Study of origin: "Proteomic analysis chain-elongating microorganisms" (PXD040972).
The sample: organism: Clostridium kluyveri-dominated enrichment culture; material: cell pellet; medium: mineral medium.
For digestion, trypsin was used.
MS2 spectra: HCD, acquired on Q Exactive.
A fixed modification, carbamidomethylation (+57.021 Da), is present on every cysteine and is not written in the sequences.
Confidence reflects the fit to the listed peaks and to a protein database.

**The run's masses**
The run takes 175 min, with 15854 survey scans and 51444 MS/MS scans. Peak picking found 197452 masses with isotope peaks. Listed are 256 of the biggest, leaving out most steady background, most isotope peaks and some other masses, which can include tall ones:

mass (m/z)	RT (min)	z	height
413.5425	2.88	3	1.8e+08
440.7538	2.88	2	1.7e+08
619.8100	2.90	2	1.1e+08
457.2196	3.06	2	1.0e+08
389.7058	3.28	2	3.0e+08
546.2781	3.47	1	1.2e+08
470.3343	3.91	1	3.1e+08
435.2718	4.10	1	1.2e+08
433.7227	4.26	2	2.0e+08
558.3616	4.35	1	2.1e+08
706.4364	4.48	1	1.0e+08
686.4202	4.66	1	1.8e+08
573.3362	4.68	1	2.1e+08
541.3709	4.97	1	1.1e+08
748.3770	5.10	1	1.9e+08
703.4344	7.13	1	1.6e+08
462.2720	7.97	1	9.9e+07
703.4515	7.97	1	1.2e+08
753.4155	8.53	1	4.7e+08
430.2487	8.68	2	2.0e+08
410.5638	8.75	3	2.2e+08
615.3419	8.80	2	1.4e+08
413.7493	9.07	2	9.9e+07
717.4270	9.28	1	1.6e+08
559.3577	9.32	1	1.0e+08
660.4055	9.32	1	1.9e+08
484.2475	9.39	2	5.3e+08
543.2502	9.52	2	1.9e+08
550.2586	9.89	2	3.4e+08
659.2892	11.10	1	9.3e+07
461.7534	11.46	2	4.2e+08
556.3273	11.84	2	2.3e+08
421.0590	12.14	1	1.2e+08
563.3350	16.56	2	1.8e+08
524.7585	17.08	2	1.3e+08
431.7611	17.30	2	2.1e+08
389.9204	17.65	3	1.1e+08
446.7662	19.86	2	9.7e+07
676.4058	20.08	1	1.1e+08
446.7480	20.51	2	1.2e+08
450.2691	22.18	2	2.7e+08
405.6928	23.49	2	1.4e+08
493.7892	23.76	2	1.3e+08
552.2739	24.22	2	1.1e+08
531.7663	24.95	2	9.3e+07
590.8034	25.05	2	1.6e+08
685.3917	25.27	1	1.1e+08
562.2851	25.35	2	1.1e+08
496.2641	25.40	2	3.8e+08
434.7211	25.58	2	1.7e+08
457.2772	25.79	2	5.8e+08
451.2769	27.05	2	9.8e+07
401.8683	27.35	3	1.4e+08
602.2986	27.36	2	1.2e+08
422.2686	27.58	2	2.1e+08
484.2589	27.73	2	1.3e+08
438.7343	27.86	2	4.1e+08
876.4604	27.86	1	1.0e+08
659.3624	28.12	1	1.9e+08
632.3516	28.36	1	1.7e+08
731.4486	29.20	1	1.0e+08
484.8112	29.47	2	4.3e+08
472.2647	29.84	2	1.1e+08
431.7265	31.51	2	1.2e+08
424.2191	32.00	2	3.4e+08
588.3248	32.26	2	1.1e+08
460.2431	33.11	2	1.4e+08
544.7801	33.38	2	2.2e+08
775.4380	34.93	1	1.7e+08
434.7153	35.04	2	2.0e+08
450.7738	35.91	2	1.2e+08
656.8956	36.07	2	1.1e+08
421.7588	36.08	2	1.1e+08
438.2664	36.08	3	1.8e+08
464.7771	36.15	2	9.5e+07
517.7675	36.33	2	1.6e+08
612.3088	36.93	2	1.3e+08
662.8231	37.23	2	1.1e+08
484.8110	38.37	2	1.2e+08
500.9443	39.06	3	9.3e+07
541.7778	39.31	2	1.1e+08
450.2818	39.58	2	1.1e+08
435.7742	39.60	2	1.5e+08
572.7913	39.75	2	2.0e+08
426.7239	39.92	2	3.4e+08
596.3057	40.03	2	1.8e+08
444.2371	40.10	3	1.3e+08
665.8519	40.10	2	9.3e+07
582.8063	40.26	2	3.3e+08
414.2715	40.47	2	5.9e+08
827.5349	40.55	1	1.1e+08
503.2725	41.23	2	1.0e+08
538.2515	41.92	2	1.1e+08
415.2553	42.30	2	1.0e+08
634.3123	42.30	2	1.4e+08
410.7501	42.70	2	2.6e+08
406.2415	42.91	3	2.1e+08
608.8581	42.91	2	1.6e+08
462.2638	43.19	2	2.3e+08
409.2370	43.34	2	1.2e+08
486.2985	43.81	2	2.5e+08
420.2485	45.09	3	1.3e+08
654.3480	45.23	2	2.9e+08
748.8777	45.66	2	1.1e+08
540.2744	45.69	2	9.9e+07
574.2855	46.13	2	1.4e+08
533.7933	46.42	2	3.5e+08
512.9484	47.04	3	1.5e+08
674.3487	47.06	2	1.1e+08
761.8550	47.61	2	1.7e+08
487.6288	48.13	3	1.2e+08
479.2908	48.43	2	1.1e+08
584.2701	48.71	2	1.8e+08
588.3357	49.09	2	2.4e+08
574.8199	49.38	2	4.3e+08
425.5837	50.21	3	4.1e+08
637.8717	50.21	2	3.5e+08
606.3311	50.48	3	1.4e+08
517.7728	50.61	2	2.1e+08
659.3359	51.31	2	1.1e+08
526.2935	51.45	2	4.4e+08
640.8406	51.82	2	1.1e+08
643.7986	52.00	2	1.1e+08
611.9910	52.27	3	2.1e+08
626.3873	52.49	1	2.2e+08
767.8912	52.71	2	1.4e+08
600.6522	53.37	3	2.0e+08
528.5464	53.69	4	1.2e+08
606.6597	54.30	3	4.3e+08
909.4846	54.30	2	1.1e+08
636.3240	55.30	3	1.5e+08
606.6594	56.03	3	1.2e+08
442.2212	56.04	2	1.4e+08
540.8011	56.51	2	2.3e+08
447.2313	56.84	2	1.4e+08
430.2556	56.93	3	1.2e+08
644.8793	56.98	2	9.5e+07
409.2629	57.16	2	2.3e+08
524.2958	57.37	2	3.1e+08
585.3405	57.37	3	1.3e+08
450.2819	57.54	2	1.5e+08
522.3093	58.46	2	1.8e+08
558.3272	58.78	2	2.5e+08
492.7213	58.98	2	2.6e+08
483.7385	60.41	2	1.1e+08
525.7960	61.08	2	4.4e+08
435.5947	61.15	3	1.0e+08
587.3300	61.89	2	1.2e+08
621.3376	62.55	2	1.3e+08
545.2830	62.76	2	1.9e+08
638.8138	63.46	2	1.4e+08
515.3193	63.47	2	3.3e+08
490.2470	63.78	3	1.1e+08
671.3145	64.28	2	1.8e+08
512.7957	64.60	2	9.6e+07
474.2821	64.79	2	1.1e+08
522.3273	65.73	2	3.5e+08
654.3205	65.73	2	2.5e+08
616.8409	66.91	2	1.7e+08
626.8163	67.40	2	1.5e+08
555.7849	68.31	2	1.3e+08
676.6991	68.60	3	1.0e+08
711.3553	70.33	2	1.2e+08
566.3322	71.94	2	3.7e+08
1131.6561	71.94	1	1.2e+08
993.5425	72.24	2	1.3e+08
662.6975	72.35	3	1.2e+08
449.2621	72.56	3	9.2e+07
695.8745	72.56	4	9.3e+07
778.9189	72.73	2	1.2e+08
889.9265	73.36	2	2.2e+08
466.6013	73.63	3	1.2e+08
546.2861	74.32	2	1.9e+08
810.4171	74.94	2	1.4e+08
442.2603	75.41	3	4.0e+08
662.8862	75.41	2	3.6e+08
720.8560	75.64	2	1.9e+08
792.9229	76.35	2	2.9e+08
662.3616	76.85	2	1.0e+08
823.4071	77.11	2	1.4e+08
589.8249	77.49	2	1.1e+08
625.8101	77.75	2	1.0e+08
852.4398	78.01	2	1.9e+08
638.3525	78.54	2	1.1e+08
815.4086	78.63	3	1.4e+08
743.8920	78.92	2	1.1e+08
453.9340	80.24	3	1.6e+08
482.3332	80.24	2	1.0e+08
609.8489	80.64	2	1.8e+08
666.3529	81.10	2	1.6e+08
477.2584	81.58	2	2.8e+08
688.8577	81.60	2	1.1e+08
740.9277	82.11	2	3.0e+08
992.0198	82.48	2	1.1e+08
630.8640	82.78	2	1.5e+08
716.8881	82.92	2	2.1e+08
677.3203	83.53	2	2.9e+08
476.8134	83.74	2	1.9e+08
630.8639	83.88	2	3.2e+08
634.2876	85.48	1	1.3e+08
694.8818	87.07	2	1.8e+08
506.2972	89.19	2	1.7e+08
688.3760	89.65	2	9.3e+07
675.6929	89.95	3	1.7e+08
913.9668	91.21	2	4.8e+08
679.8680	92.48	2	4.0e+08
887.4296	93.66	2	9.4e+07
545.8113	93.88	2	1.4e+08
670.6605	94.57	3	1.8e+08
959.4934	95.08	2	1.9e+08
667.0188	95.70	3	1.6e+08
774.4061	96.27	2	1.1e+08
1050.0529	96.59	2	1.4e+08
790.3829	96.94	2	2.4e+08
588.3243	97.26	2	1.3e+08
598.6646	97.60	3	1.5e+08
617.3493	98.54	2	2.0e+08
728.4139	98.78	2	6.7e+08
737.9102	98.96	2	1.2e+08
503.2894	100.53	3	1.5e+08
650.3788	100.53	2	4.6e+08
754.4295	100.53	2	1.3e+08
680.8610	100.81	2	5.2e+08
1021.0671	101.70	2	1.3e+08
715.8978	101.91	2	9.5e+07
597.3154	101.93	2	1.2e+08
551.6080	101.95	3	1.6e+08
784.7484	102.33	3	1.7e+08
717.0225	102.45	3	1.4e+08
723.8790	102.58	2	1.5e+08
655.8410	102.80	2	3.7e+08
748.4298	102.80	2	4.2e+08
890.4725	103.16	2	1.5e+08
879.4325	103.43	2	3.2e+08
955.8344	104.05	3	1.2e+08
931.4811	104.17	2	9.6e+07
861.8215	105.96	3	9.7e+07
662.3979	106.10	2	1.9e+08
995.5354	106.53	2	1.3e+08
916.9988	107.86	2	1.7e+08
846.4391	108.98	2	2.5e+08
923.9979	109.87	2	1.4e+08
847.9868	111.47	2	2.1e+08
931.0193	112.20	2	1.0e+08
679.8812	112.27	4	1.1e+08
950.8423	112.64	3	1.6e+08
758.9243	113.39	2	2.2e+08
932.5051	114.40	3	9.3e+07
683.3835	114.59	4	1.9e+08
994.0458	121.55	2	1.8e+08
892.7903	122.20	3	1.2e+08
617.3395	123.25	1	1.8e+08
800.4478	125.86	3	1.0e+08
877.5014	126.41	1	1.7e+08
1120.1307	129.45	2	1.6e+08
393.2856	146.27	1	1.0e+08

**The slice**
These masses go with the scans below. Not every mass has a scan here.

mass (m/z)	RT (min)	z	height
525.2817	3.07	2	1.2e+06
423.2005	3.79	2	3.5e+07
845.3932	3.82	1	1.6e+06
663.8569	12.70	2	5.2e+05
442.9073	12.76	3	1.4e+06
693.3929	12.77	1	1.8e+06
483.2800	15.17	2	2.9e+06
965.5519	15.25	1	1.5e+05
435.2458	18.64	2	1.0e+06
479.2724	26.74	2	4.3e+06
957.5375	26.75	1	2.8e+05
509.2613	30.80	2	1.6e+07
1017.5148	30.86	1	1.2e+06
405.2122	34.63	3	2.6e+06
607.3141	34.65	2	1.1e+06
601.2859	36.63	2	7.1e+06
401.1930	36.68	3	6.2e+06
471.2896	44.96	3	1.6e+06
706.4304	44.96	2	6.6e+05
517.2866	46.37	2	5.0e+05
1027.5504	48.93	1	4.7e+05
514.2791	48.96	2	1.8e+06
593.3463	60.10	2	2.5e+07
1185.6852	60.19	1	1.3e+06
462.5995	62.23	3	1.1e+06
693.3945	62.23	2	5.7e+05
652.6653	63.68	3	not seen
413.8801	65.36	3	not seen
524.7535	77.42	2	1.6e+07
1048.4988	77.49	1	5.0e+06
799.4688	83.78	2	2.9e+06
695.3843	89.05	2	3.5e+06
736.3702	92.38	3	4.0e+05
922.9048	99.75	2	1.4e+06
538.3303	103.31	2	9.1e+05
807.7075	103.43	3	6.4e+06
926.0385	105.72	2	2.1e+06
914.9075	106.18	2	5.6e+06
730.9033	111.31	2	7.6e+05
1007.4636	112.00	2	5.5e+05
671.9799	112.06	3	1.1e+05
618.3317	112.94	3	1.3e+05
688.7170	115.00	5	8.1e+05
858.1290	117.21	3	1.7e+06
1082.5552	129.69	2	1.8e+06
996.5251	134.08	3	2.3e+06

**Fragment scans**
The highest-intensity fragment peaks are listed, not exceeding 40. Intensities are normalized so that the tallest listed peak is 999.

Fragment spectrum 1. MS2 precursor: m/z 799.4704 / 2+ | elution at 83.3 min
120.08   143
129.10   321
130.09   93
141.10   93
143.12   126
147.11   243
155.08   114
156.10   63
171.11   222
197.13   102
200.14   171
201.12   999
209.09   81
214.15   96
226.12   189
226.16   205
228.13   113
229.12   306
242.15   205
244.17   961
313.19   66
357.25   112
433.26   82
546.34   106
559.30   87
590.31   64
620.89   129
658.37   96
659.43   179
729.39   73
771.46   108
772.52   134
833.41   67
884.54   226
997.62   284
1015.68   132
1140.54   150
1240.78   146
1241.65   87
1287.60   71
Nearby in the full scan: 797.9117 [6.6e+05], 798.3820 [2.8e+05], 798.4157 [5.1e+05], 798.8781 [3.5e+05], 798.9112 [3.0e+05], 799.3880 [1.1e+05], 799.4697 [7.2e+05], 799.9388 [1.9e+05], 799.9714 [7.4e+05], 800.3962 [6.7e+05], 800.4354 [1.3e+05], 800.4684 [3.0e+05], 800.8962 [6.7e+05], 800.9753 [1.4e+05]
Proposed peptide: DIEPGAPVHVLIIPK
Reliability: 90%
Annotation:
- y1-H2O, 129.10
- y1-NH3, 130.09
- y1, 147.11
- int(PG), 155.08
- int(PV), 197.13
- a2, 201.12
- int(PGA), 226.12
- y2-H2O, 226.16
- b2, 229.12
- y2, 244.17
- y3, 357.25
- int(PVHV), 433.26
- int(PVHVL), 546.34
- int(PGAPVH), 559.30
- y12++, 620.89
- y12, 1240.78
Likely also present: VAAAFGSYGWSGEAVK (2+), giving b2 171.11, b3 242.15, b4 313.19, y6 590.31, y8 833.41, y11 1140.54, y12 1287.60

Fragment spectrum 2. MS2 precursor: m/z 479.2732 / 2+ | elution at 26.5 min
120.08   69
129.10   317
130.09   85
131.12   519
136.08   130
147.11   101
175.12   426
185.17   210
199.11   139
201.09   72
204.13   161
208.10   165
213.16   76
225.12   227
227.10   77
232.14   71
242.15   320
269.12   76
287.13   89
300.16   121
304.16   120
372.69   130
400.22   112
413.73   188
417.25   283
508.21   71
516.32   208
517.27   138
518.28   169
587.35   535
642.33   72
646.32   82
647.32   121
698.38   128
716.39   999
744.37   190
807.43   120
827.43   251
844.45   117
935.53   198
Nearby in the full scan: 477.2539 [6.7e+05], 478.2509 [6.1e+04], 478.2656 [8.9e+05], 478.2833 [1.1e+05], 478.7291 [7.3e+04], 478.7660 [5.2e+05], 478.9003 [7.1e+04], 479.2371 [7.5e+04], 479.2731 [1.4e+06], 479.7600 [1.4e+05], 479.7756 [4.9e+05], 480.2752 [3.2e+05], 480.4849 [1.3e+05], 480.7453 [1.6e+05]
Proposed peptide: LQEAVIER
Reliability: 99%
Annotation:
- y1, 175.12
- int(VI-CO), 185.17
- int(EA), 201.09
- int(VI), 213.16
- b2-NH3, 225.12
- b2, 242.15
- y2-NH3, 287.13
- int(EAV), 300.16
- y2, 304.16
- y3-NH3, 400.22
- y7-H2O++, 413.73
- y3, 417.25
- y4, 516.32
- y5, 587.35
- y6-H2O, 698.38
- y6, 716.39
- y7-NH3, 827.43
- y7, 844.45

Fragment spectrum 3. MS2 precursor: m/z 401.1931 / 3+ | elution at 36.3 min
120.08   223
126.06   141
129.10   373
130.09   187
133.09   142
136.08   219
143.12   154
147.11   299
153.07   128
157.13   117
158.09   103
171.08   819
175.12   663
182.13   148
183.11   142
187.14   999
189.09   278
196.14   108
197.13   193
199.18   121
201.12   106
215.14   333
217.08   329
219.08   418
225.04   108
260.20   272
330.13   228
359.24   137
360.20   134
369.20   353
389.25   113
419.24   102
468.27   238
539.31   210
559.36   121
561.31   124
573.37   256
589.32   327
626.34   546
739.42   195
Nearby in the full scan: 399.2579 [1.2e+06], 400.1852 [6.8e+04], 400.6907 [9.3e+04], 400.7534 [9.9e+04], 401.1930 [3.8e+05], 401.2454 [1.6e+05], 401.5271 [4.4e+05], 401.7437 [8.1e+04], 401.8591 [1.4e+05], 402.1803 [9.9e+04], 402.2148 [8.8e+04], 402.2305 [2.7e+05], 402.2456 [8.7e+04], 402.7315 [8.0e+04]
Proposed peptide: DMSEISAVGHR
Reliability: 99%
Annotation:
- y1-NH3, 158.09
- y1, 175.12
- a2, 219.08
- y3, 369.20
- y4, 468.27
- y5, 539.31
- y6, 626.34
- y7, 739.42

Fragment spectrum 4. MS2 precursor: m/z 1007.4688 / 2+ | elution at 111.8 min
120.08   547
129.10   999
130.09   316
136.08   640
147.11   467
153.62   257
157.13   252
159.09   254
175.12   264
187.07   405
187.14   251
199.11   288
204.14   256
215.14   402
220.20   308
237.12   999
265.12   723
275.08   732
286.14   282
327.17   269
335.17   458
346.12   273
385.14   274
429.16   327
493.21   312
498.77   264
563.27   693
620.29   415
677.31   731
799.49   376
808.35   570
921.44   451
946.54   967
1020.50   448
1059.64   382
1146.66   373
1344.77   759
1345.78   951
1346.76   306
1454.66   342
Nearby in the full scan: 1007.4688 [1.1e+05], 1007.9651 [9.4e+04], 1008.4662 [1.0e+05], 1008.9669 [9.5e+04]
Proposed peptide: CGGATLGDYVVIMGGPMMGK
Reliability: 99%
Annotation:
- y1-H2O, 129.10
- y1-NH3, 130.09
- immonium Y, 136.08
- y1, 147.11
- y2, 204.14
- b3, 275.08
- int(LGD), 286.14
- y3, 335.17
- b4, 346.12
- b5-H2O, 429.16
- y5, 563.27
- y6, 620.29
- y7, 677.31
- y8, 808.35
- y9, 921.44
- y10, 1020.50
- y14, 1454.66

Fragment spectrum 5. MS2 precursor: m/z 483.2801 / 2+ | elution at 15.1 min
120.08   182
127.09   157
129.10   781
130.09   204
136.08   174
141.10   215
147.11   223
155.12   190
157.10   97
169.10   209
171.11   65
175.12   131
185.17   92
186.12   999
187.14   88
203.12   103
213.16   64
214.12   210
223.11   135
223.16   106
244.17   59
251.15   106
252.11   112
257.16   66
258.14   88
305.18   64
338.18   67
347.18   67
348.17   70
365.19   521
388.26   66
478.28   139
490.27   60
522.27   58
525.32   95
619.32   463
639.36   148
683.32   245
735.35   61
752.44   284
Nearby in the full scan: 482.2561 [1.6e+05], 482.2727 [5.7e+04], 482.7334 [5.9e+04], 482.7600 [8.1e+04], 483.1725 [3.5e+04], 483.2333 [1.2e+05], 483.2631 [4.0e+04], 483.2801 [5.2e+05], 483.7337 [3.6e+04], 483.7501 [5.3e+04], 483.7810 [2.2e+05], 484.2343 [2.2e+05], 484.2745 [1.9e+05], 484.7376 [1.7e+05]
Proposed peptide: NVLNHIQK
Reliability: 95%
Annotation:
- y1-H2O, 129.10
- y1-NH3, 130.09
- y1, 147.11
- a2, 186.12
- b2, 214.12
- y2-H2O, 257.16
- y2-NH3, 258.14
- int(LNH), 365.19
- y3, 388.26
- int(LNHI), 478.28
- y4, 525.32
- y5, 639.36
- y6, 752.44

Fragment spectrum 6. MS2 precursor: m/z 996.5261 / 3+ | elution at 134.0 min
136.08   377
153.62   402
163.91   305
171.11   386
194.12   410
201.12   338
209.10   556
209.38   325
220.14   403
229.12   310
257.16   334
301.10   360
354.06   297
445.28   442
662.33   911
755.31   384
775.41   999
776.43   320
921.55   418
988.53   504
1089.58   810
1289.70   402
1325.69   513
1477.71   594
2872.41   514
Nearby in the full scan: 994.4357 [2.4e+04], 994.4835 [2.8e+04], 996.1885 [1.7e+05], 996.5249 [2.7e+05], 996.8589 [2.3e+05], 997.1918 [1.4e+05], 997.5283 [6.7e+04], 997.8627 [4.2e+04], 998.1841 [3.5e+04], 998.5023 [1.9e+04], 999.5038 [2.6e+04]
Proposed peptide: LDELKEALNEIGIAGMTVTNVLGCGIQK at M+1
Reliability: 90%
Annotation:
- int(IG), 171.11
- a2, 201.12
- b2, 229.12
- y2-H2O, 257.16
- y4, 445.28
- y6, 662.33
- y7, 775.41
- y9, 988.53
- y10, 1089.58
- y12, 1289.70
- b12, 1325.69

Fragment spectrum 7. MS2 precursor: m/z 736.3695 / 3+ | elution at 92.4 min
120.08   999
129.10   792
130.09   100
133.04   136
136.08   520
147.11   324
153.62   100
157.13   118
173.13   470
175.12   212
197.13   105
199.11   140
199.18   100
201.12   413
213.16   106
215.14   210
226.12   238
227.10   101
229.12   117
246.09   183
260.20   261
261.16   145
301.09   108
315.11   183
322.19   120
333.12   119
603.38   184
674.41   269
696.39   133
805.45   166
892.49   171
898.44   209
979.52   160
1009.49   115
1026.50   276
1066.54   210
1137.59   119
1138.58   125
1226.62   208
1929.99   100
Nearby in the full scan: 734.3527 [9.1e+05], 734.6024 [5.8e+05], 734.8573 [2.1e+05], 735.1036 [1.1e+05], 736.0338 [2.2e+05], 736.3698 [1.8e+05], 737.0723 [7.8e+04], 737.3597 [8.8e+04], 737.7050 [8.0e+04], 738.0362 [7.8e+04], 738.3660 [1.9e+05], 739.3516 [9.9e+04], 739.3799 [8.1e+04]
Proposed peptide: FKTFGCGSAIASSSMATEIIK at M+1
Reliability: 90%
Annotation:
- immonium F, 120.08
- y1-H2O, 129.10
- y1-NH3, 130.09
- immonium C(cam), 133.04
- y1, 147.11
- y2, 260.20
- y5, 603.38
- y6, 674.41
- y7, 805.45
- y8, 892.49
- y9, 979.52
- y10, 1066.54
- y11, 1137.59

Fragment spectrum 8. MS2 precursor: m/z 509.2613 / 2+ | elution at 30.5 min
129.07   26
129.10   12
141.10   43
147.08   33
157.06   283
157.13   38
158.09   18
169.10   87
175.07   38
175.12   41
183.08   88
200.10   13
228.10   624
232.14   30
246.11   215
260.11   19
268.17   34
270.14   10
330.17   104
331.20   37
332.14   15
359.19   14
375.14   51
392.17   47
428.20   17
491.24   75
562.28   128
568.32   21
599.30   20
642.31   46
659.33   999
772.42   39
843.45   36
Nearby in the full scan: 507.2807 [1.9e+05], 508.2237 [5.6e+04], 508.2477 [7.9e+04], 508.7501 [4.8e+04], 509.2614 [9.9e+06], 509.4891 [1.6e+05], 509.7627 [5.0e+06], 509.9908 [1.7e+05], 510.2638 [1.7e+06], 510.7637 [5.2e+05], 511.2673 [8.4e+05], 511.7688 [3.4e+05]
Proposed peptide: SSALPAVCGR
Reliability: 99%
Annotation:
- int(PA-CO), 141.10
- a2, 147.08
- b2-H2O, 157.06
- y1-NH3, 158.09
- int(PA), 169.10
- b2, 175.07
- y1, 175.12
- b3-H2O, 228.10
- y2, 232.14
- b3, 246.11
- int(VC), 260.11
- int(PAV), 268.17
- y6++, 330.17
- a4, 331.20
- b4, 359.19
- y3-NH3, 375.14
- y3, 392.17
- int(PAVC), 428.20
- y4, 491.24
- y5, 562.28
- y6-NH3, 642.31
- y6, 659.33
- y7, 772.42
- y8, 843.45

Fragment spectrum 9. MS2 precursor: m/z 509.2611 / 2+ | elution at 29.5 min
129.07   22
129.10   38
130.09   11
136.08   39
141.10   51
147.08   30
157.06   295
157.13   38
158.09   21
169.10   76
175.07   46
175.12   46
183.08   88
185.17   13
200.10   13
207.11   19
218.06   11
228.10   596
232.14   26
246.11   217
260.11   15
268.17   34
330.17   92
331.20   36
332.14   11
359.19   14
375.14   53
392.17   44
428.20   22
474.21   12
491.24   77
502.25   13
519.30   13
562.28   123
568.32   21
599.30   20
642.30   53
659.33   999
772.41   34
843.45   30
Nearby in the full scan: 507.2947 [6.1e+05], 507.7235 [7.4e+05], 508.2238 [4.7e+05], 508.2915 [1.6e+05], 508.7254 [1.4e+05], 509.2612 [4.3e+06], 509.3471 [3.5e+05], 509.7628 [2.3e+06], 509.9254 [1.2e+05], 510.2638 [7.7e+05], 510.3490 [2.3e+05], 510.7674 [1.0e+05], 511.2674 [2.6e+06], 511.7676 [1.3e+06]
Same precursor as scan 8. The peaks in common include scan 8's y2, y3, y4, y5, y6, y6++, y7 and y8.
Proposed peptide: SSALPAVCGR
Reliability: 99%
Annotation:
- int(PA-CO), 141.10
- a2, 147.08
- b2-H2O, 157.06
- y1-NH3, 158.09
- int(PA), 169.10
- b2, 175.07
- y1, 175.12
- int(CG), 218.06
- b3-H2O, 228.10
- y2, 232.14
- b3, 246.11
- int(VC), 260.11
- int(PAV), 268.17
- y6++, 330.17
- b4, 359.19
- y3-NH3, 375.14
- y3, 392.17
- int(PAVC), 428.20
- y4-NH3, 474.21
- y4, 491.24
- y5, 562.28
- y6-NH3, 642.30
- y6, 659.33
- y7, 772.41
- y8, 843.45

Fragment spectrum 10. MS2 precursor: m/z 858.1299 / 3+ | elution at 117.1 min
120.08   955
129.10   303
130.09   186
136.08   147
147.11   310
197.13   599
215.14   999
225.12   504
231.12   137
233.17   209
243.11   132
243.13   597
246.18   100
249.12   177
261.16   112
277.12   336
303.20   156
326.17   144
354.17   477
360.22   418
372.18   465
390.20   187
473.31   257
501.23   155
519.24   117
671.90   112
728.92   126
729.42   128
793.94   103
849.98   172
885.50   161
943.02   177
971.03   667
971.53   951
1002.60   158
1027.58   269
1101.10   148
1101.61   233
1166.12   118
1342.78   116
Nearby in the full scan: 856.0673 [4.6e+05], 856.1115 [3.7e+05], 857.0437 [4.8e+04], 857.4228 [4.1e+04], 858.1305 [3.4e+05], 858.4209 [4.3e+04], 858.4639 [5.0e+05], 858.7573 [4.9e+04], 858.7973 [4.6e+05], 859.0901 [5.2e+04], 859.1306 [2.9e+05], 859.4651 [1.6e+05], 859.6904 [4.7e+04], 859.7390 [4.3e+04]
Proposed peptide: ELEFLGNAIENPSRPFTAILGGVK
Reliability: 99%
Annotation:
- immonium F, 120.08
- y1-H2O, 129.10
- y1-NH3, 130.09
- y1, 147.11
- a2, 215.14
- b2-H2O, 225.12
- int(FL-CO), 233.17
- int(GNA), 243.11
- b2, 243.13
- y2, 246.18
- int(FT), 249.12
- int(FL), 261.16
- int(EF), 277.12
- y3, 303.20
- b3-H2O, 354.17
- y4, 360.22
- b3, 372.18
- int(LEF), 390.20
- y5, 473.31
- b4-H2O, 501.23
- b4, 519.24
- y13++, 671.90
- y14++, 728.92
- y14++ isotope, 729.42
- y16++, 849.98
- y17++, 885.50
- y19++, 971.03
- y19++ isotope, 971.53
- y10, 1002.60
- y20++, 1027.58
- y21++, 1101.10
- y21++ isotope, 1101.61
- y13, 1342.78

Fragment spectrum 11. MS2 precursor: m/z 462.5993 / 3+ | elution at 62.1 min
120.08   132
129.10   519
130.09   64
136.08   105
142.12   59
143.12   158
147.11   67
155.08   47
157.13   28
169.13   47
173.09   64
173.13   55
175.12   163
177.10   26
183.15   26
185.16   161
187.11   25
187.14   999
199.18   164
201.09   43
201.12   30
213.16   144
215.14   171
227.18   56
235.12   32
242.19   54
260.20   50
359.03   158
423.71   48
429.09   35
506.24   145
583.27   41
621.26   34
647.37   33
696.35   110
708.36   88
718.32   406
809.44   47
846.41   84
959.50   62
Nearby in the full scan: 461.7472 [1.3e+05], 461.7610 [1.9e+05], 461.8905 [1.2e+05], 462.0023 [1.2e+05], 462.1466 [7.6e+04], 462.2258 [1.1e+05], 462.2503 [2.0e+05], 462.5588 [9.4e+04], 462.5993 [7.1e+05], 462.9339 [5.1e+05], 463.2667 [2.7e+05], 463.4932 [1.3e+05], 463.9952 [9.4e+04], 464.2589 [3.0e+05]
Proposed peptide: TLVLIKPDAMER
Reliability: 99%
Annotation:
- y1, 175.12
- int(LV-CO), 185.16
- a2, 187.14
- int(LI-CO), 199.18
- int(LV), 213.16
- b2, 215.14
- int(LI), 227.18
- int(IK), 242.19
- y7++, 423.71
- y4, 506.24
- y5, 621.26
- y6, 718.32
- y7, 846.41
- y8, 959.50

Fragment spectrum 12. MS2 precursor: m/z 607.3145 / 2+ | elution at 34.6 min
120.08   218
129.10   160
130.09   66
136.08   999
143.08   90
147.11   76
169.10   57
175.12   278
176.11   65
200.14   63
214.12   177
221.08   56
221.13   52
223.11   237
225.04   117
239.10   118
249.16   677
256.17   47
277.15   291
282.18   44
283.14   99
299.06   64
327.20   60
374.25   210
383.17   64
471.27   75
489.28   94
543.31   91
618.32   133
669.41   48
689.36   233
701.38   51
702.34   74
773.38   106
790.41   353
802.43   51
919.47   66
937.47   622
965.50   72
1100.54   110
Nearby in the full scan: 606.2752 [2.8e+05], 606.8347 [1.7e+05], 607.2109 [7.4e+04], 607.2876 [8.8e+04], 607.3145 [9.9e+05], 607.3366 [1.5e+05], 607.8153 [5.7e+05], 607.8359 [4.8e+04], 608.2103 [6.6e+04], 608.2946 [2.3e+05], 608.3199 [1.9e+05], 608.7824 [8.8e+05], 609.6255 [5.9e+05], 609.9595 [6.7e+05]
Proposed peptide: IYFTAEDAKR
Reliability: 99%
Annotation:
- immonium F, 120.08
- immonium Y, 136.08
- y1, 175.12
- int(AK), 200.14
- a2, 249.16
- b2, 277.15
- y3, 374.25
- y4-H2O, 471.27
- y4, 489.28
- y5, 618.32
- y6, 689.36
- y7-NH3, 773.38
- y7, 790.41
- y8-H2O, 919.47
- y8, 937.47
- y9, 1100.54

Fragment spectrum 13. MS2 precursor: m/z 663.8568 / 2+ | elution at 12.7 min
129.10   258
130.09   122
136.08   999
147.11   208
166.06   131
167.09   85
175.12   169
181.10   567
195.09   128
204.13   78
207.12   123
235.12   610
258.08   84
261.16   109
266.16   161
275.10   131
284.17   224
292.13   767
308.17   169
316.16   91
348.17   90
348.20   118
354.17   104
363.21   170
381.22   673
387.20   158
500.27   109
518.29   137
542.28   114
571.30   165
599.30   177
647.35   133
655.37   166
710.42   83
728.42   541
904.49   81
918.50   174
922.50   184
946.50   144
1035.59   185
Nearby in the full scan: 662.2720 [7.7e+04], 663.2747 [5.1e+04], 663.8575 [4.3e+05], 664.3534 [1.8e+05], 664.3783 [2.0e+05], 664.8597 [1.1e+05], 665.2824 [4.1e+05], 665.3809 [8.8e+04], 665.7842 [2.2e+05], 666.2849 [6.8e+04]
Proposed peptide: YQIGHPLHPHK
Reliability: 99%
Annotation:
- y1-H2O, 129.10
- y1-NH3, 130.09
- immonium Y, 136.08
- y1, 147.11
- int(GH-CO), 167.09
- int(GH), 195.09
- int(HP-CO), 207.12
- int(HP), 235.12
- y2-H2O, 266.16
- b2-NH3, 275.10
- y2, 284.17
- b2, 292.13
- int(IGH), 308.17
- int(HPL), 348.20
- y3-H2O, 363.21
- y3, 381.22
- b3-H2O, 387.20
- y4-H2O, 500.27
- a5, 571.30
- b5, 599.30
- y6, 728.42
- a8, 918.50
- y8, 922.50
- b8, 946.50
- y9, 1035.59

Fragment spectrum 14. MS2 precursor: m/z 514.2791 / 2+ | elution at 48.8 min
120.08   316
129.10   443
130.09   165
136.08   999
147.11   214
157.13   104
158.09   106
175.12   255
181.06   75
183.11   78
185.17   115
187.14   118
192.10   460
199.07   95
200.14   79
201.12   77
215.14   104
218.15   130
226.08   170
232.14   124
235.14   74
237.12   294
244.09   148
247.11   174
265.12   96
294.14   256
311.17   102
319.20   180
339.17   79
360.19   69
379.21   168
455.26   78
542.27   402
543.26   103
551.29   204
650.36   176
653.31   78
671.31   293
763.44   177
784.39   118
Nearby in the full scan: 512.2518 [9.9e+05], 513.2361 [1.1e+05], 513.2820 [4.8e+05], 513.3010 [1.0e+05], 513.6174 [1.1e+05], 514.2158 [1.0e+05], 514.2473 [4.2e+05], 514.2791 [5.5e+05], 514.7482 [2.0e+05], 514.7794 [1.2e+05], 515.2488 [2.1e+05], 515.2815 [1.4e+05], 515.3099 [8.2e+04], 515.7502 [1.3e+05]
Proposed peptide: YTLVTMTAK
Reliability: 99%
Annotation:
- y1-H2O, 129.10
- y1-NH3, 130.09
- immonium Y, 136.08
- y1, 147.11
- y2-H2O, 200.14
- y2-NH3, 201.12
- y2, 218.15
- a2, 237.12
- b2-H2O, 247.11
- b2, 265.12
- y3, 319.20
- b3-H2O, 360.19
- y5, 551.29
- y6, 650.36
- y7, 763.44

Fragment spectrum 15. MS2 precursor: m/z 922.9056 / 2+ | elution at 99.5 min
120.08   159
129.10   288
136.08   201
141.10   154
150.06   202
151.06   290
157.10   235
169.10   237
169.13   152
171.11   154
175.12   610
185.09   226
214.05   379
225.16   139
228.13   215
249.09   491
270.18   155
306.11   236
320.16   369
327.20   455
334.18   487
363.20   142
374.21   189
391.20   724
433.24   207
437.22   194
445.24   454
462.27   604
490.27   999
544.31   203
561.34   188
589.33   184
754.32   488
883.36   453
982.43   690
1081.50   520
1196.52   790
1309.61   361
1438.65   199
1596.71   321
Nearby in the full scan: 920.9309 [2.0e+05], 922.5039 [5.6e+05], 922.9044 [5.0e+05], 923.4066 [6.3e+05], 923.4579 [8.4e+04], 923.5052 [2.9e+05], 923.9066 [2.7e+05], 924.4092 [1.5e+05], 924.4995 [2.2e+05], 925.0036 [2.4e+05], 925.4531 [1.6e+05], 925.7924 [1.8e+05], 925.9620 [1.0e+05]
Proposed peptide: TM[Oxidation]GTELDVVEGMEFDR
Reliability: 99%
Annotation:
- immonium F, 120.08
- y1, 175.12
- b2-CH4SO, 185.09
- b2, 249.09
- b3, 306.11
- y3, 437.22
- y6, 754.32
- y7, 883.36
- y8, 982.43
- y9, 1081.50
- y10, 1196.52
- y11, 1309.61
- y12, 1438.65
- y14, 1596.71

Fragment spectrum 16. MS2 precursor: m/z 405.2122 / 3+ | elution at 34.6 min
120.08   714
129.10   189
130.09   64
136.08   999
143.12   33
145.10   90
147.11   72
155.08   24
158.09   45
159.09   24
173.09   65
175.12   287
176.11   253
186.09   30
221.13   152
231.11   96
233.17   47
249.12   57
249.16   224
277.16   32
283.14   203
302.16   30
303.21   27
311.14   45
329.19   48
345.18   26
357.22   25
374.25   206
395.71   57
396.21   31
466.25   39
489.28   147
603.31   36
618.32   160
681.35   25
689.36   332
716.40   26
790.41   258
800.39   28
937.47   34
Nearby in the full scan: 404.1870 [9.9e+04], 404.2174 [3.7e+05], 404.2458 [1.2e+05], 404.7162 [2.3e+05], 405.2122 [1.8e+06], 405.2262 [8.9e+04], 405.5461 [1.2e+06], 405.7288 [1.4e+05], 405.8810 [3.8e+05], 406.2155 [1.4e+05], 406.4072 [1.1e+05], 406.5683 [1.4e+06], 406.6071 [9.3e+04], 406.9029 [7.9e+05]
Same neutral mass as scan 12, in a different charge state and at about the same time. Recurring here: that scan's b2, y1, y3, y4, y5, y6, y7 and y8.
Proposed peptide: IYFTAEDAKR
Reliability: 99%
Annotation:
- immonium F, 120.08
- immonium Y, 136.08
- int(TA-CO), 145.10
- int(TA-H2O), 155.08
- y1-NH3, 158.09
- int(TA), 173.09
- y1, 175.12
- int(FT-CO), 221.13
- int(FT-H2O), 231.11
- int(FT), 249.12
- a2, 249.16
- b2, 277.16
- int(YF-CO), 283.14
- y2, 303.21
- int(YF), 311.14
- y6++, 345.18
- y3-NH3, 357.22
- y3, 374.25
- y7++, 395.71
- y4, 489.28
- y5, 618.32
- y6, 689.36
- y7, 790.41
- y8, 937.47

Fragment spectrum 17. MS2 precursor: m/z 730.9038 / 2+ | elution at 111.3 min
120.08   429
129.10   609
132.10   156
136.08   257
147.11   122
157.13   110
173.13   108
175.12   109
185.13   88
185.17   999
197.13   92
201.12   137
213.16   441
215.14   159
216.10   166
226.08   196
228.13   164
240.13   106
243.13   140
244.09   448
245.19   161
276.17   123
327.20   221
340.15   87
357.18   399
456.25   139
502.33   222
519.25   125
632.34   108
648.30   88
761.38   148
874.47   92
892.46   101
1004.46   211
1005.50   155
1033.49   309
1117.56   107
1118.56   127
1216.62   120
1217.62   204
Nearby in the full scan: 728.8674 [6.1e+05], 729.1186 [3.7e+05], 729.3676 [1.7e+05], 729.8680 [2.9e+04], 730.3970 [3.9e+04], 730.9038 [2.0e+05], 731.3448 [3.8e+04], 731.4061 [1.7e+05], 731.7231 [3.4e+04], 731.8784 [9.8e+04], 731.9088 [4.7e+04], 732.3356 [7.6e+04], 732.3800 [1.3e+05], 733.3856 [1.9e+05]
Proposed peptide: VLNELENFKELI
Reliability: 99%
Annotation:
- immonium F, 120.08
- y1, 132.10
- a2, 185.17
- b2, 213.16
- y2, 245.19
- b3, 327.20
- int(LNE), 357.18
- b4, 456.25
- y4, 502.33
- int(ENFK), 519.25
- y7-H2O, 874.47
- y7, 892.46
- b10, 1216.62

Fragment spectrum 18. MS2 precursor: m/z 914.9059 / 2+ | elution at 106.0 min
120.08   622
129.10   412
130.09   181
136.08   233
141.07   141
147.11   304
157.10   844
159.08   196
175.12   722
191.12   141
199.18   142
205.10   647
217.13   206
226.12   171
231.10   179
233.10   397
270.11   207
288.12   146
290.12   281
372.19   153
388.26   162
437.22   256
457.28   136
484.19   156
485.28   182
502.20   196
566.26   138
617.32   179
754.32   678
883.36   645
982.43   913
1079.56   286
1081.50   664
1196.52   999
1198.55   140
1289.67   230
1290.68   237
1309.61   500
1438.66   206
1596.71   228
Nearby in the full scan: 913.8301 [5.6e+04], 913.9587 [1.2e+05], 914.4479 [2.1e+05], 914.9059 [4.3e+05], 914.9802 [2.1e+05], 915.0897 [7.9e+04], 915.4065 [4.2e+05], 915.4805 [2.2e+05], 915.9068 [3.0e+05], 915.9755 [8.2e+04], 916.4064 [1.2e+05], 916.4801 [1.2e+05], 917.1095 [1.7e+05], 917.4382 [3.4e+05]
Against scan 15, this peptide measures about 16.00 Da lighter. The peaks in common include that scan's y6, y7, y8, y9, y10, y11, y12 and y14. Shifted by that mass: scan 15's b2 to 233.10, b3 to 290.12.
Proposed peptide: TMGTELDVVEGMEFDR
Reliability: 99%
Annotation:
- immonium F, 120.08
- int(GT-H2O), 141.07
- int(GT), 159.08
- y1, 175.12
- a2, 205.10
- int(TE), 231.10
- b2, 233.10
- int(GTE-H2O), 270.11
- int(GTE), 288.12
- b3, 290.12
- y3, 437.22
- b5-H2O, 502.20
- y4, 566.26
- y6, 754.32
- y7, 883.36
- y8, 982.43
- y9, 1081.50
- y10, 1196.52
- y11, 1309.61
- y12, 1438.66
- y14, 1596.71

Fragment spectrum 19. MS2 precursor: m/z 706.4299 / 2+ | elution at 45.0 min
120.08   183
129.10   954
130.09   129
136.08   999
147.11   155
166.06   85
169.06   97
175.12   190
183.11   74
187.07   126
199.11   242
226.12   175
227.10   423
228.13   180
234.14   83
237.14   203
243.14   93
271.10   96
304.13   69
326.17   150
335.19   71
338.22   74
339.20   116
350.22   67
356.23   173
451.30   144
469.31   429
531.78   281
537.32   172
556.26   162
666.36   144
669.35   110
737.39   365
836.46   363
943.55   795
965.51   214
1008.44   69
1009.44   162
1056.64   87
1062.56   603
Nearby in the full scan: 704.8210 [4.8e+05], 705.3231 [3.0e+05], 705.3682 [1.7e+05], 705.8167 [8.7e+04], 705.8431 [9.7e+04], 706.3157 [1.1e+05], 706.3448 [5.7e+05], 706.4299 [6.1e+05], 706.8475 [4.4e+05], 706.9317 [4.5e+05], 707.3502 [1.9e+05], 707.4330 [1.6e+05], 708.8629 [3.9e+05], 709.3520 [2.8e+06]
Proposed peptide: LNKIPTIDEIKK
Reliability: 90%
Annotation:
- y1-H2O, 129.10
- y1-NH3, 130.09
- y1, 147.11
- b2, 228.13
- b3-H2O, 338.22
- b3-NH3, 339.20
- b3, 356.23
- b4-H2O, 451.30
- b4, 469.31
- int(PTIDE), 556.26
- int(PTIDEI), 669.35
- y8, 943.55
Likely also present: EGYPEVAEAYKR (2+), giving y1 175.12, b2 187.07, y4 537.32, y5 666.36, y6 737.39, y7 836.46, y8 965.51, y9 1062.56

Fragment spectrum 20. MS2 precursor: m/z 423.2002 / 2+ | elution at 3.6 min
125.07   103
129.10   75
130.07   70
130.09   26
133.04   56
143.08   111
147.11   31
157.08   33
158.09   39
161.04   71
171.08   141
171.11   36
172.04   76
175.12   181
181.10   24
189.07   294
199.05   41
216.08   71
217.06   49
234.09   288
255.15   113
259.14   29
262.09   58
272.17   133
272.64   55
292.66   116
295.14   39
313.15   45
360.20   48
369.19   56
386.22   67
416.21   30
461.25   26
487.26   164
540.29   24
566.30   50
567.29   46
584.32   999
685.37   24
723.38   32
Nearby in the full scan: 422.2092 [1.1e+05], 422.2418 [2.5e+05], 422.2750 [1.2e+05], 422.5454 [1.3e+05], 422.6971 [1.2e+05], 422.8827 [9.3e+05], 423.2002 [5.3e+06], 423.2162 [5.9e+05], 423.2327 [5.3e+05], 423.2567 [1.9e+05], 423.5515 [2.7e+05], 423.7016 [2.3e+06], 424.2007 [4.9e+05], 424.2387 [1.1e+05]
Proposed peptide: CTPTNPR
Reliability: 99%
Annotation:
- a1, 133.04
- y1-NH3, 158.09
- y1, 175.12
- a2, 234.09
- y2-NH3, 255.15
- b2, 262.09
- y2, 272.17
- y5++, 292.66
- int(PTN-H2O), 295.14
- int(PTN), 313.15
- y3-NH3, 369.19
- y3, 386.22
- y4, 487.26
- y5-H2O, 566.30
- y5-NH3, 567.29
- y5, 584.32
- y6, 685.37

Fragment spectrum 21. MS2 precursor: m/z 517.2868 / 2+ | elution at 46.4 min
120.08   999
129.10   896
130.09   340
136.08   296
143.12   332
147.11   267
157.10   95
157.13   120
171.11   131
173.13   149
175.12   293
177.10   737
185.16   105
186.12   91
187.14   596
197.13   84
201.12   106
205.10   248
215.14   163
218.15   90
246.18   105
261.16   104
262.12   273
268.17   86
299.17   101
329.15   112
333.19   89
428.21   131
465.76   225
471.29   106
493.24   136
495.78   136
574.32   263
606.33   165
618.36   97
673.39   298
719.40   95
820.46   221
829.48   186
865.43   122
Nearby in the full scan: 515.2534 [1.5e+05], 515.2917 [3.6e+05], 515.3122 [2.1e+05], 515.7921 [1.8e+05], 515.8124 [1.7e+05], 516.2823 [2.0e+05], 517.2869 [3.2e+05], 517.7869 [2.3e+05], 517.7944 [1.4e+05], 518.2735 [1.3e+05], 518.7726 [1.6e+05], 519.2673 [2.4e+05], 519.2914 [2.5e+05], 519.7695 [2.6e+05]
Proposed peptide: GFGVVAQEVK
Reliability: 99%
Annotation:
- immonium F, 120.08
- y1-H2O, 129.10
- y1-NH3, 130.09
- int(VA-CO), 143.12
- y1, 147.11
- int(GV), 157.10
- int(VA), 171.11
- a2, 177.10
- b2, 205.10
- y2, 246.18
- b3, 262.12
- int(VAQ), 299.17
- int(AQE), 329.15
- int(VAQE), 428.21
- y5, 574.32
- y6, 673.39
- y8, 829.48

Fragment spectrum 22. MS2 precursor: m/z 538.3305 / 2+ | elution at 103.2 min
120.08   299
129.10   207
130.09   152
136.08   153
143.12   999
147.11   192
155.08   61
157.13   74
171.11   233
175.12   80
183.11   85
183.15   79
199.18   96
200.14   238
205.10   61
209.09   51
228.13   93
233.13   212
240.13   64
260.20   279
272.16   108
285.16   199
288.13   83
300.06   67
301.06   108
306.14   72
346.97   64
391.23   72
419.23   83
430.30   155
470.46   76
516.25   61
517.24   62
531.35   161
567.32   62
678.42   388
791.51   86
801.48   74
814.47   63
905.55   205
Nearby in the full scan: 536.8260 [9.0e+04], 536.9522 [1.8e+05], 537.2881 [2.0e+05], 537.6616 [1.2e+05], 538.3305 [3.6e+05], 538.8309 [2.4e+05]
Proposed peptide: GINLFTGILK
Reliability: 99%
Annotation:
- immonium F, 120.08
- y1-H2O, 129.10
- y1-NH3, 130.09
- a2, 143.12
- y1, 147.11
- b2, 171.11
- int(IN-CO), 200.14
- int(IN), 228.13
- y2, 260.20
- int(TGI), 272.16
- b3, 285.16
- int(FTG-H2O), 288.13
- int(FTG), 306.14
- int(LFTG), 419.23
- y4, 430.30
- y5, 531.35
- y6, 678.42
- y7, 791.51
- y8, 905.55

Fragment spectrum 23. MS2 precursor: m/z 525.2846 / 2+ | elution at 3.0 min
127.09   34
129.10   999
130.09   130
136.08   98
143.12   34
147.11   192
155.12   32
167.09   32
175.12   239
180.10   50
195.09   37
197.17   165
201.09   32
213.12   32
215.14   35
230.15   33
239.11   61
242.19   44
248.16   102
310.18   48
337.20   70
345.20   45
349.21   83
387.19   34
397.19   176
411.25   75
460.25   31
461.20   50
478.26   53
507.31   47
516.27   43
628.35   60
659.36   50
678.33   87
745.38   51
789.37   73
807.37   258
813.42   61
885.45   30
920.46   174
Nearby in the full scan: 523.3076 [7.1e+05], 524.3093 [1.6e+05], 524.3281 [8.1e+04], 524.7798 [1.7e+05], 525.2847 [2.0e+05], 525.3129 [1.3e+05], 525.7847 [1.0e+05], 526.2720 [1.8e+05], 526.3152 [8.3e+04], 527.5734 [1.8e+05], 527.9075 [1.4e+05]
Proposed peptide: KIEAEETTK at M+1
Reliability: 99%
Annotation:
- y1-H2O, 129.10
- y1-NH3, 130.09
- y1, 147.11
- b4-NH3++, 213.12
- y2-H2O, 230.15
- b2, 242.19
- y2, 248.16
- y3, 349.21
- y4-H2O, 460.25
- y4, 478.26
- precursor-NH3++, 516.27
- y6, 678.33
- y7-H2O, 789.37
- y7, 807.37
- y8, 920.46

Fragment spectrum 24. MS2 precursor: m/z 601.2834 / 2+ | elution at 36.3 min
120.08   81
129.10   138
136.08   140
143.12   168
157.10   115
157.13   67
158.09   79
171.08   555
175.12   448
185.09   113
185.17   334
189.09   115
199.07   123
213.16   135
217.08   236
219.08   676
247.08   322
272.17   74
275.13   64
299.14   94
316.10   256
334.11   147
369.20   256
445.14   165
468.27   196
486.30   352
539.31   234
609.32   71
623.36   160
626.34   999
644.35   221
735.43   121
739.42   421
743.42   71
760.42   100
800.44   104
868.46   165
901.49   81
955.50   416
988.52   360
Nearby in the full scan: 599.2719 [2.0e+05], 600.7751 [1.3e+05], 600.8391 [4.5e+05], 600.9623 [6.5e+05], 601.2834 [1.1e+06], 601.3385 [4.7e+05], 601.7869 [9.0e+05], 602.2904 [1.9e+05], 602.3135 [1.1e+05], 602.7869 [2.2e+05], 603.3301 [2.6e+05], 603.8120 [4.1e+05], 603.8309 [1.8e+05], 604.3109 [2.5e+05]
Same neutral mass as scan 3, in a different charge state and at about the same time. Recurring here: scan 3's y1, y3, y4, y5, y6 and y7.
Proposed peptide: DMSEISAVGHR
Reliability: 99%
Annotation:
- int(VG-CO), 129.10
- int(VG), 157.10
- y1-NH3, 158.09
- y1, 175.12
- int(SE-CO), 189.09
- int(SE-H2O), 199.07
- int(SE), 217.08
- a2, 219.08
- b2, 247.08
- b3-H2O, 316.10
- b3, 334.11
- y3, 369.20
- b4-H2O, 445.14
- y4, 468.27
- y5, 539.31
- y6-NH3, 609.32
- y6, 626.34
- y7, 739.42
- y8, 868.46
- y9, 955.50

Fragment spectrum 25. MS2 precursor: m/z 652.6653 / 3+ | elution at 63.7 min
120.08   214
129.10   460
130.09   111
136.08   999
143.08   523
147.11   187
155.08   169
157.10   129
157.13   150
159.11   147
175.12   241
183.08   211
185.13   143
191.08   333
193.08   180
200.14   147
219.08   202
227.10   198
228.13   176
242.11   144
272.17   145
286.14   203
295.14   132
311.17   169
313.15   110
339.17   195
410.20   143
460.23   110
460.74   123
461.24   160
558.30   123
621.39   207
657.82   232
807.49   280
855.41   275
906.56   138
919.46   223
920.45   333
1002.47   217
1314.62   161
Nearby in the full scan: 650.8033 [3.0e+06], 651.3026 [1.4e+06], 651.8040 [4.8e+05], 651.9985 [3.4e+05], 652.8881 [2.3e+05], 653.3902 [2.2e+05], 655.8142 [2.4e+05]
Proposed peptide: EAGVAIVPGSAFGSGGEGHVR at M+2
Reliability: 60%
Close rivals: something unlisted - 40%
Annotation:
- immonium F, 120.08
- y1, 175.12
- b2-H2O, 183.08
- int(AGV), 228.13
- int(PGS), 242.11
- int(PGSA), 313.15
- b4-H2O, 339.17
- b5-H2O, 410.20
- y14++, 657.82
- y9, 855.41
- y10, 1002.47
- y14, 1314.62

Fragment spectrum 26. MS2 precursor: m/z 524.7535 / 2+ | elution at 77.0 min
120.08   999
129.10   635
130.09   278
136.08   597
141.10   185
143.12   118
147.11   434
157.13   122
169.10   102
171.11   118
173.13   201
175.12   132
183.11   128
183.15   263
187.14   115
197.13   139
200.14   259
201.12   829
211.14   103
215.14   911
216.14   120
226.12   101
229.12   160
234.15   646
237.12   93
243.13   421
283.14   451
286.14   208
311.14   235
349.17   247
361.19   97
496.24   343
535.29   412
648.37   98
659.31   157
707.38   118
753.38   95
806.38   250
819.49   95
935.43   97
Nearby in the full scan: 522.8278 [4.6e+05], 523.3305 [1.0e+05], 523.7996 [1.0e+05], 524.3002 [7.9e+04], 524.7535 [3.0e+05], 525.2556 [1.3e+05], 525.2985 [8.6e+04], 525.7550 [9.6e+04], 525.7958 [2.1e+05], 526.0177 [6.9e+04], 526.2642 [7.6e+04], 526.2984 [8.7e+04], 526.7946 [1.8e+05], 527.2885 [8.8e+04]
Proposed peptide: LEFYFDSK
Reliability: 99%
Annotation:
- immonium F, 120.08
- y1-H2O, 129.10
- y1-NH3, 130.09
- immonium Y, 136.08
- y1, 147.11
- a2, 215.14
- y2-H2O, 216.14
- y2, 234.15
- b2, 243.13
- int(FY-CO), 283.14
- int(FY), 311.14
- y3, 349.17
- y4, 496.24
- y5, 659.31
- y6, 806.38
- y7, 935.43

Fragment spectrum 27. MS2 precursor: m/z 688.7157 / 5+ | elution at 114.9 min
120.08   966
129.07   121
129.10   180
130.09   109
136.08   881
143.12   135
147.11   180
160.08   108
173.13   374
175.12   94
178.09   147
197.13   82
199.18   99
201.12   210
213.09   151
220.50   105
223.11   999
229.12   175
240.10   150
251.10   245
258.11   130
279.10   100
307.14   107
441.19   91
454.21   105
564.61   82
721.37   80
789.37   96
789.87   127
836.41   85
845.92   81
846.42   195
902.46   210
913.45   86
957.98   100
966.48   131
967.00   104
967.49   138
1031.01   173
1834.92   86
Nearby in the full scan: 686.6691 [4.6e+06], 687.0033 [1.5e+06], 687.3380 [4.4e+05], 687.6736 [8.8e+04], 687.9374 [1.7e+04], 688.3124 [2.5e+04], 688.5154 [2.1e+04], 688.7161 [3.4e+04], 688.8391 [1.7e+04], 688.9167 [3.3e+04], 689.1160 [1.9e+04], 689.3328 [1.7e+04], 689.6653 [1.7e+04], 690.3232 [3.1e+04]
Proposed peptide: SYYDENFEETVEQILSEHKLDREEFCK at M+2
Reliability: 80%
Close rivals: SYYDEN[Deamidated]FEETVEQILSEHKLDREEFCK at M+1 - 5%
Annotation, assuming the first:
- immonium F, 120.08
- y1-H2O, 129.10
- y1-NH3, 130.09
- immonium Y, 136.08
- y1, 147.11
- int(TV-CO), 173.13
- int(TV), 201.12
- a2, 223.11
- int(VE), 229.12
- int(EQ-H2O), 240.10
- b2, 251.10
- int(EQ), 258.11
- int(YD), 279.10
- y2, 307.14
- y3, 454.21
- y12++, 789.37
- y12++ isotope, 789.87
- y13++, 845.92
- y13++ isotope, 846.42
- y14++, 902.46
- y15-NH3++, 957.98
- y15++, 966.48
- y16++, 1031.01

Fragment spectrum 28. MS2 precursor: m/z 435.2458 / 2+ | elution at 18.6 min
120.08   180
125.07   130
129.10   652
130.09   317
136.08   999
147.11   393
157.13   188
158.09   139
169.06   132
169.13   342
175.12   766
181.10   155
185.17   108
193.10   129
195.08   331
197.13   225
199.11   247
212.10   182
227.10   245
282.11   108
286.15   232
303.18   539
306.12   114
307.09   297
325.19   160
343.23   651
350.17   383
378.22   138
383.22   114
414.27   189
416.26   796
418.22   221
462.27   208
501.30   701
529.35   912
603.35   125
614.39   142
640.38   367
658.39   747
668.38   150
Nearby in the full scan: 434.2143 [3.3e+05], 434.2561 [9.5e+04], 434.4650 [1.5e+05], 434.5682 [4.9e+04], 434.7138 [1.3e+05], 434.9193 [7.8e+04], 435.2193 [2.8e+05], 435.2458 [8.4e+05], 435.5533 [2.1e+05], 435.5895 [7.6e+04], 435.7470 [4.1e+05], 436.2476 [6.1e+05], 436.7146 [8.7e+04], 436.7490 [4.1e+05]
Proposed peptide: NPEIIQR
Reliability: 99%
Annotation:
- y1-NH3, 158.09
- y1, 175.12
- b2-NH3, 195.08
- b2, 212.10
- y2-NH3, 286.15
- y2, 303.18
- y6++, 378.22
- y3, 416.26
- y4, 529.35
- y5-H2O, 640.38
- y5, 658.39

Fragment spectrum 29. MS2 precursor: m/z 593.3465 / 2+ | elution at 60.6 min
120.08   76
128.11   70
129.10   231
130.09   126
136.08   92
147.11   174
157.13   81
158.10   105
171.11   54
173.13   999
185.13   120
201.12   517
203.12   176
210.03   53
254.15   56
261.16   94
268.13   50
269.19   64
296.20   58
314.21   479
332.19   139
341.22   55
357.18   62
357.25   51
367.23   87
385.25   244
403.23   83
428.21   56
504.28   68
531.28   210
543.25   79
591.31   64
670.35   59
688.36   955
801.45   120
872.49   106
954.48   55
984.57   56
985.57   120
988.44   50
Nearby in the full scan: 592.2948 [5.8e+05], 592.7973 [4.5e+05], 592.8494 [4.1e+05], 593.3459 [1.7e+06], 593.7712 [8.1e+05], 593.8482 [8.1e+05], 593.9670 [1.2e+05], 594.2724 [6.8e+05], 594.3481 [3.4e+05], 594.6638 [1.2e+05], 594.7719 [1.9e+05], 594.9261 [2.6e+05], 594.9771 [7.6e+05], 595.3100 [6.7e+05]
Proposed peptide: SILAIPSTAAGGK
Reliability: 99%
Annotation:
- y1-H2O, 129.10
- y1-NH3, 130.09
- y1, 147.11
- int(LA-CO), 157.13
- a2, 173.13
- int(LA), 185.13
- b2, 201.12
- y3, 261.16
- b3-H2O, 296.20
- b3, 314.21
- y4, 332.19
- int(PSTA), 357.18
- a4, 357.25
- b4-H2O, 367.23
- b4, 385.25
- y5, 403.23
- int(PSTAA), 428.21
- y6, 504.28
- y7, 591.31
- y8-H2O, 670.35
- y8, 688.36
- y9, 801.45
- y10, 872.49
- y11, 985.57

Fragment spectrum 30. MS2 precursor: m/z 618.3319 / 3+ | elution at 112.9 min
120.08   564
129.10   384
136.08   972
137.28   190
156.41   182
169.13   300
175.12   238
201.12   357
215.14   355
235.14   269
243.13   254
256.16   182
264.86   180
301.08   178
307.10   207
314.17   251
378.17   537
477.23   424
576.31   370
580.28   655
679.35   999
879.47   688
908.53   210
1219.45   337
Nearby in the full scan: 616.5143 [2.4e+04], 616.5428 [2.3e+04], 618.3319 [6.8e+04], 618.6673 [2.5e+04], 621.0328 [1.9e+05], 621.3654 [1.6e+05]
Proposed peptide: VYDVVIEGVSLVQNYR
Reliability: 90%
Annotation:
- immonium Y, 136.08
- y1, 175.12
- int(SL), 201.12
- int(IE-CO), 215.14
- a2, 235.14
- int(IE), 243.13
- int(DVV), 314.17
- b3, 378.17
- b4, 477.23
- b5, 576.31
- y4, 580.28
- y5, 679.35
- y7, 879.47

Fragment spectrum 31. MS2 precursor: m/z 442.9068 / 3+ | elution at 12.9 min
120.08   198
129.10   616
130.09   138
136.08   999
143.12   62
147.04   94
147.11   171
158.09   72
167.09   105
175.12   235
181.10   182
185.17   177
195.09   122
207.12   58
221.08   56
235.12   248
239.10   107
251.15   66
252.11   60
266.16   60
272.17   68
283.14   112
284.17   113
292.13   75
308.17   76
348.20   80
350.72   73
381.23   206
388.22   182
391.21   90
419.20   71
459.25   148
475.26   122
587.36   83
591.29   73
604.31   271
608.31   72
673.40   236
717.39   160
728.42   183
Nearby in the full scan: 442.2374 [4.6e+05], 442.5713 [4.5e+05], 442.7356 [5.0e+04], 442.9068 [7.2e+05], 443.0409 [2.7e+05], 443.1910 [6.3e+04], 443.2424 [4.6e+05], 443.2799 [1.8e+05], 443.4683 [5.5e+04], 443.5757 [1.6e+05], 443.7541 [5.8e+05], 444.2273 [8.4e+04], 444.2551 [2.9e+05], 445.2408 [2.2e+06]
Same neutral mass as scan 13, at another charge and at about the same time. Recurring here: scan 13's b2, y1, y2, y3 and y6.
Proposed peptide: YQIGHPLHPHK
Reliability: 99%
Annotation:
- y1-H2O, 129.10
- y1-NH3, 130.09
- immonium Y, 136.08
- y1, 147.11
- y2-H2O, 266.16
- y2, 284.17
- b2, 292.13
- y8+++, 308.17
- int(HPL), 348.20
- y3, 381.23
- y6, 728.42

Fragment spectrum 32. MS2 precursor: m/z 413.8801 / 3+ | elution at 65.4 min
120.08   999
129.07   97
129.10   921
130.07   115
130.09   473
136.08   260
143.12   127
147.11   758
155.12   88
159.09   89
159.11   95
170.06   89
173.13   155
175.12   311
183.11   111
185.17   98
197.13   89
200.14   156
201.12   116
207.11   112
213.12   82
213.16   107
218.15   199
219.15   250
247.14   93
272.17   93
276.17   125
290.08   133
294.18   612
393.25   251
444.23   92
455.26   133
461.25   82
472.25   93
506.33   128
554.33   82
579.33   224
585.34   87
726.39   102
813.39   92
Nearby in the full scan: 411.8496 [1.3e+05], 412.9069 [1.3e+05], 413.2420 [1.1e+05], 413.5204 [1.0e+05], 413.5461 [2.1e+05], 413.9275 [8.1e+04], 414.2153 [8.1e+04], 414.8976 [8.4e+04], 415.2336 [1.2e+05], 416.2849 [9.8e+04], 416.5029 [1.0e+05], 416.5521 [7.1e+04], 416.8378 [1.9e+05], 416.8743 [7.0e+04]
Proposed peptide: KWECELVFK at M+1
Reliability: 99%
Annotation:
- immonium F, 120.08
- y1-H2O, 129.10
- y1-NH3, 130.09
- y1, 147.11
- immonium W, 159.09
- int(LV-CO), 185.17
- y3++, 197.13
- int(LV), 213.16
- int(VF-CO), 219.15
- int(VF), 247.14
- y2-H2O, 276.17
- int(EC), 290.08
- y2, 294.18
- y3, 393.25
- b3, 444.23
- y4, 506.33

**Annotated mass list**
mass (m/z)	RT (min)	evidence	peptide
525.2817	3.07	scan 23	KIEAEETTK at M+1
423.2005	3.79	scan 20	CTPTNPR
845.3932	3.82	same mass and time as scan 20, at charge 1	CTPTNPR
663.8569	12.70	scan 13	YQIGHPLHPHK
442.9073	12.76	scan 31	YQIGHPLHPHK
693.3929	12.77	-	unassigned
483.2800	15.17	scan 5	NVLNHIQK
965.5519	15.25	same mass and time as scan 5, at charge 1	NVLNHIQK
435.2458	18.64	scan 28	NPEIIQR
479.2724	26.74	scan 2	LQEAVIER
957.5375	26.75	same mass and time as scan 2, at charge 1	LQEAVIER
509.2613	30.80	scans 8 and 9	SSALPAVCGR
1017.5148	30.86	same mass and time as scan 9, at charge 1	SSALPAVCGR
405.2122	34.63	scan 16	IYFTAEDAKR
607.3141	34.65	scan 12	IYFTAEDAKR
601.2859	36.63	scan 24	DMSEISAVGHR
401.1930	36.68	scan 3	DMSEISAVGHR
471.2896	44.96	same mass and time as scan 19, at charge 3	LNKIPTIDEIKK
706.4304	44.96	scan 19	LNKIPTIDEIKK
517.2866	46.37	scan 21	GFGVVAQEVK
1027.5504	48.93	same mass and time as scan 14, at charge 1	YTLVTMTAK
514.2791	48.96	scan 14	YTLVTMTAK
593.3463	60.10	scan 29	SILAIPSTAAGGK
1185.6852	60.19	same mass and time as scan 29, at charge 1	SILAIPSTAAGGK
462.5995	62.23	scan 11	TLVLIKPDAMER
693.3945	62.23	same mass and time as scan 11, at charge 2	TLVLIKPDAMER
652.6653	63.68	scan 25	EAGVAIVPGSAFGSGGEGHVR at M+2 (uncertain)
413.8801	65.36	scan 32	KWECELVFK at M+1
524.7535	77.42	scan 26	LEFYFDSK
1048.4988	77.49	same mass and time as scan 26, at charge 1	LEFYFDSK
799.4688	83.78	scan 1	DIEPGAPVHVLIIPK
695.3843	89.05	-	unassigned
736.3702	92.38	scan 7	FKTFGCGSAIASSSMATEIIK at M+1
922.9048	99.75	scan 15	TM[Oxidation]GTELDVVEGMEFDR
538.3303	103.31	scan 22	GINLFTGILK
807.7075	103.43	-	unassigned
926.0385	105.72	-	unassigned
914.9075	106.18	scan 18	TMGTELDVVEGMEFDR
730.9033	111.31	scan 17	VLNELENFKELI
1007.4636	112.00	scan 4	CGGATLGDYVVIMGGPMMGK
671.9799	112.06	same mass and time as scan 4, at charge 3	CGGATLGDYVVIMGGPMMGK
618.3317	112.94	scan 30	VYDVVIEGVSLVQNYR
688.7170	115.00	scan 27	SYYDENFEETVEQILSEHKLDREEFCK at M+2 (uncertain)
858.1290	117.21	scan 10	ELEFLGNAIENPSRPFTAILGGVK
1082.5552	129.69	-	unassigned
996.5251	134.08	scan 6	LDELKEALNEIGIAGMTVTNVLGCGIQK at M+1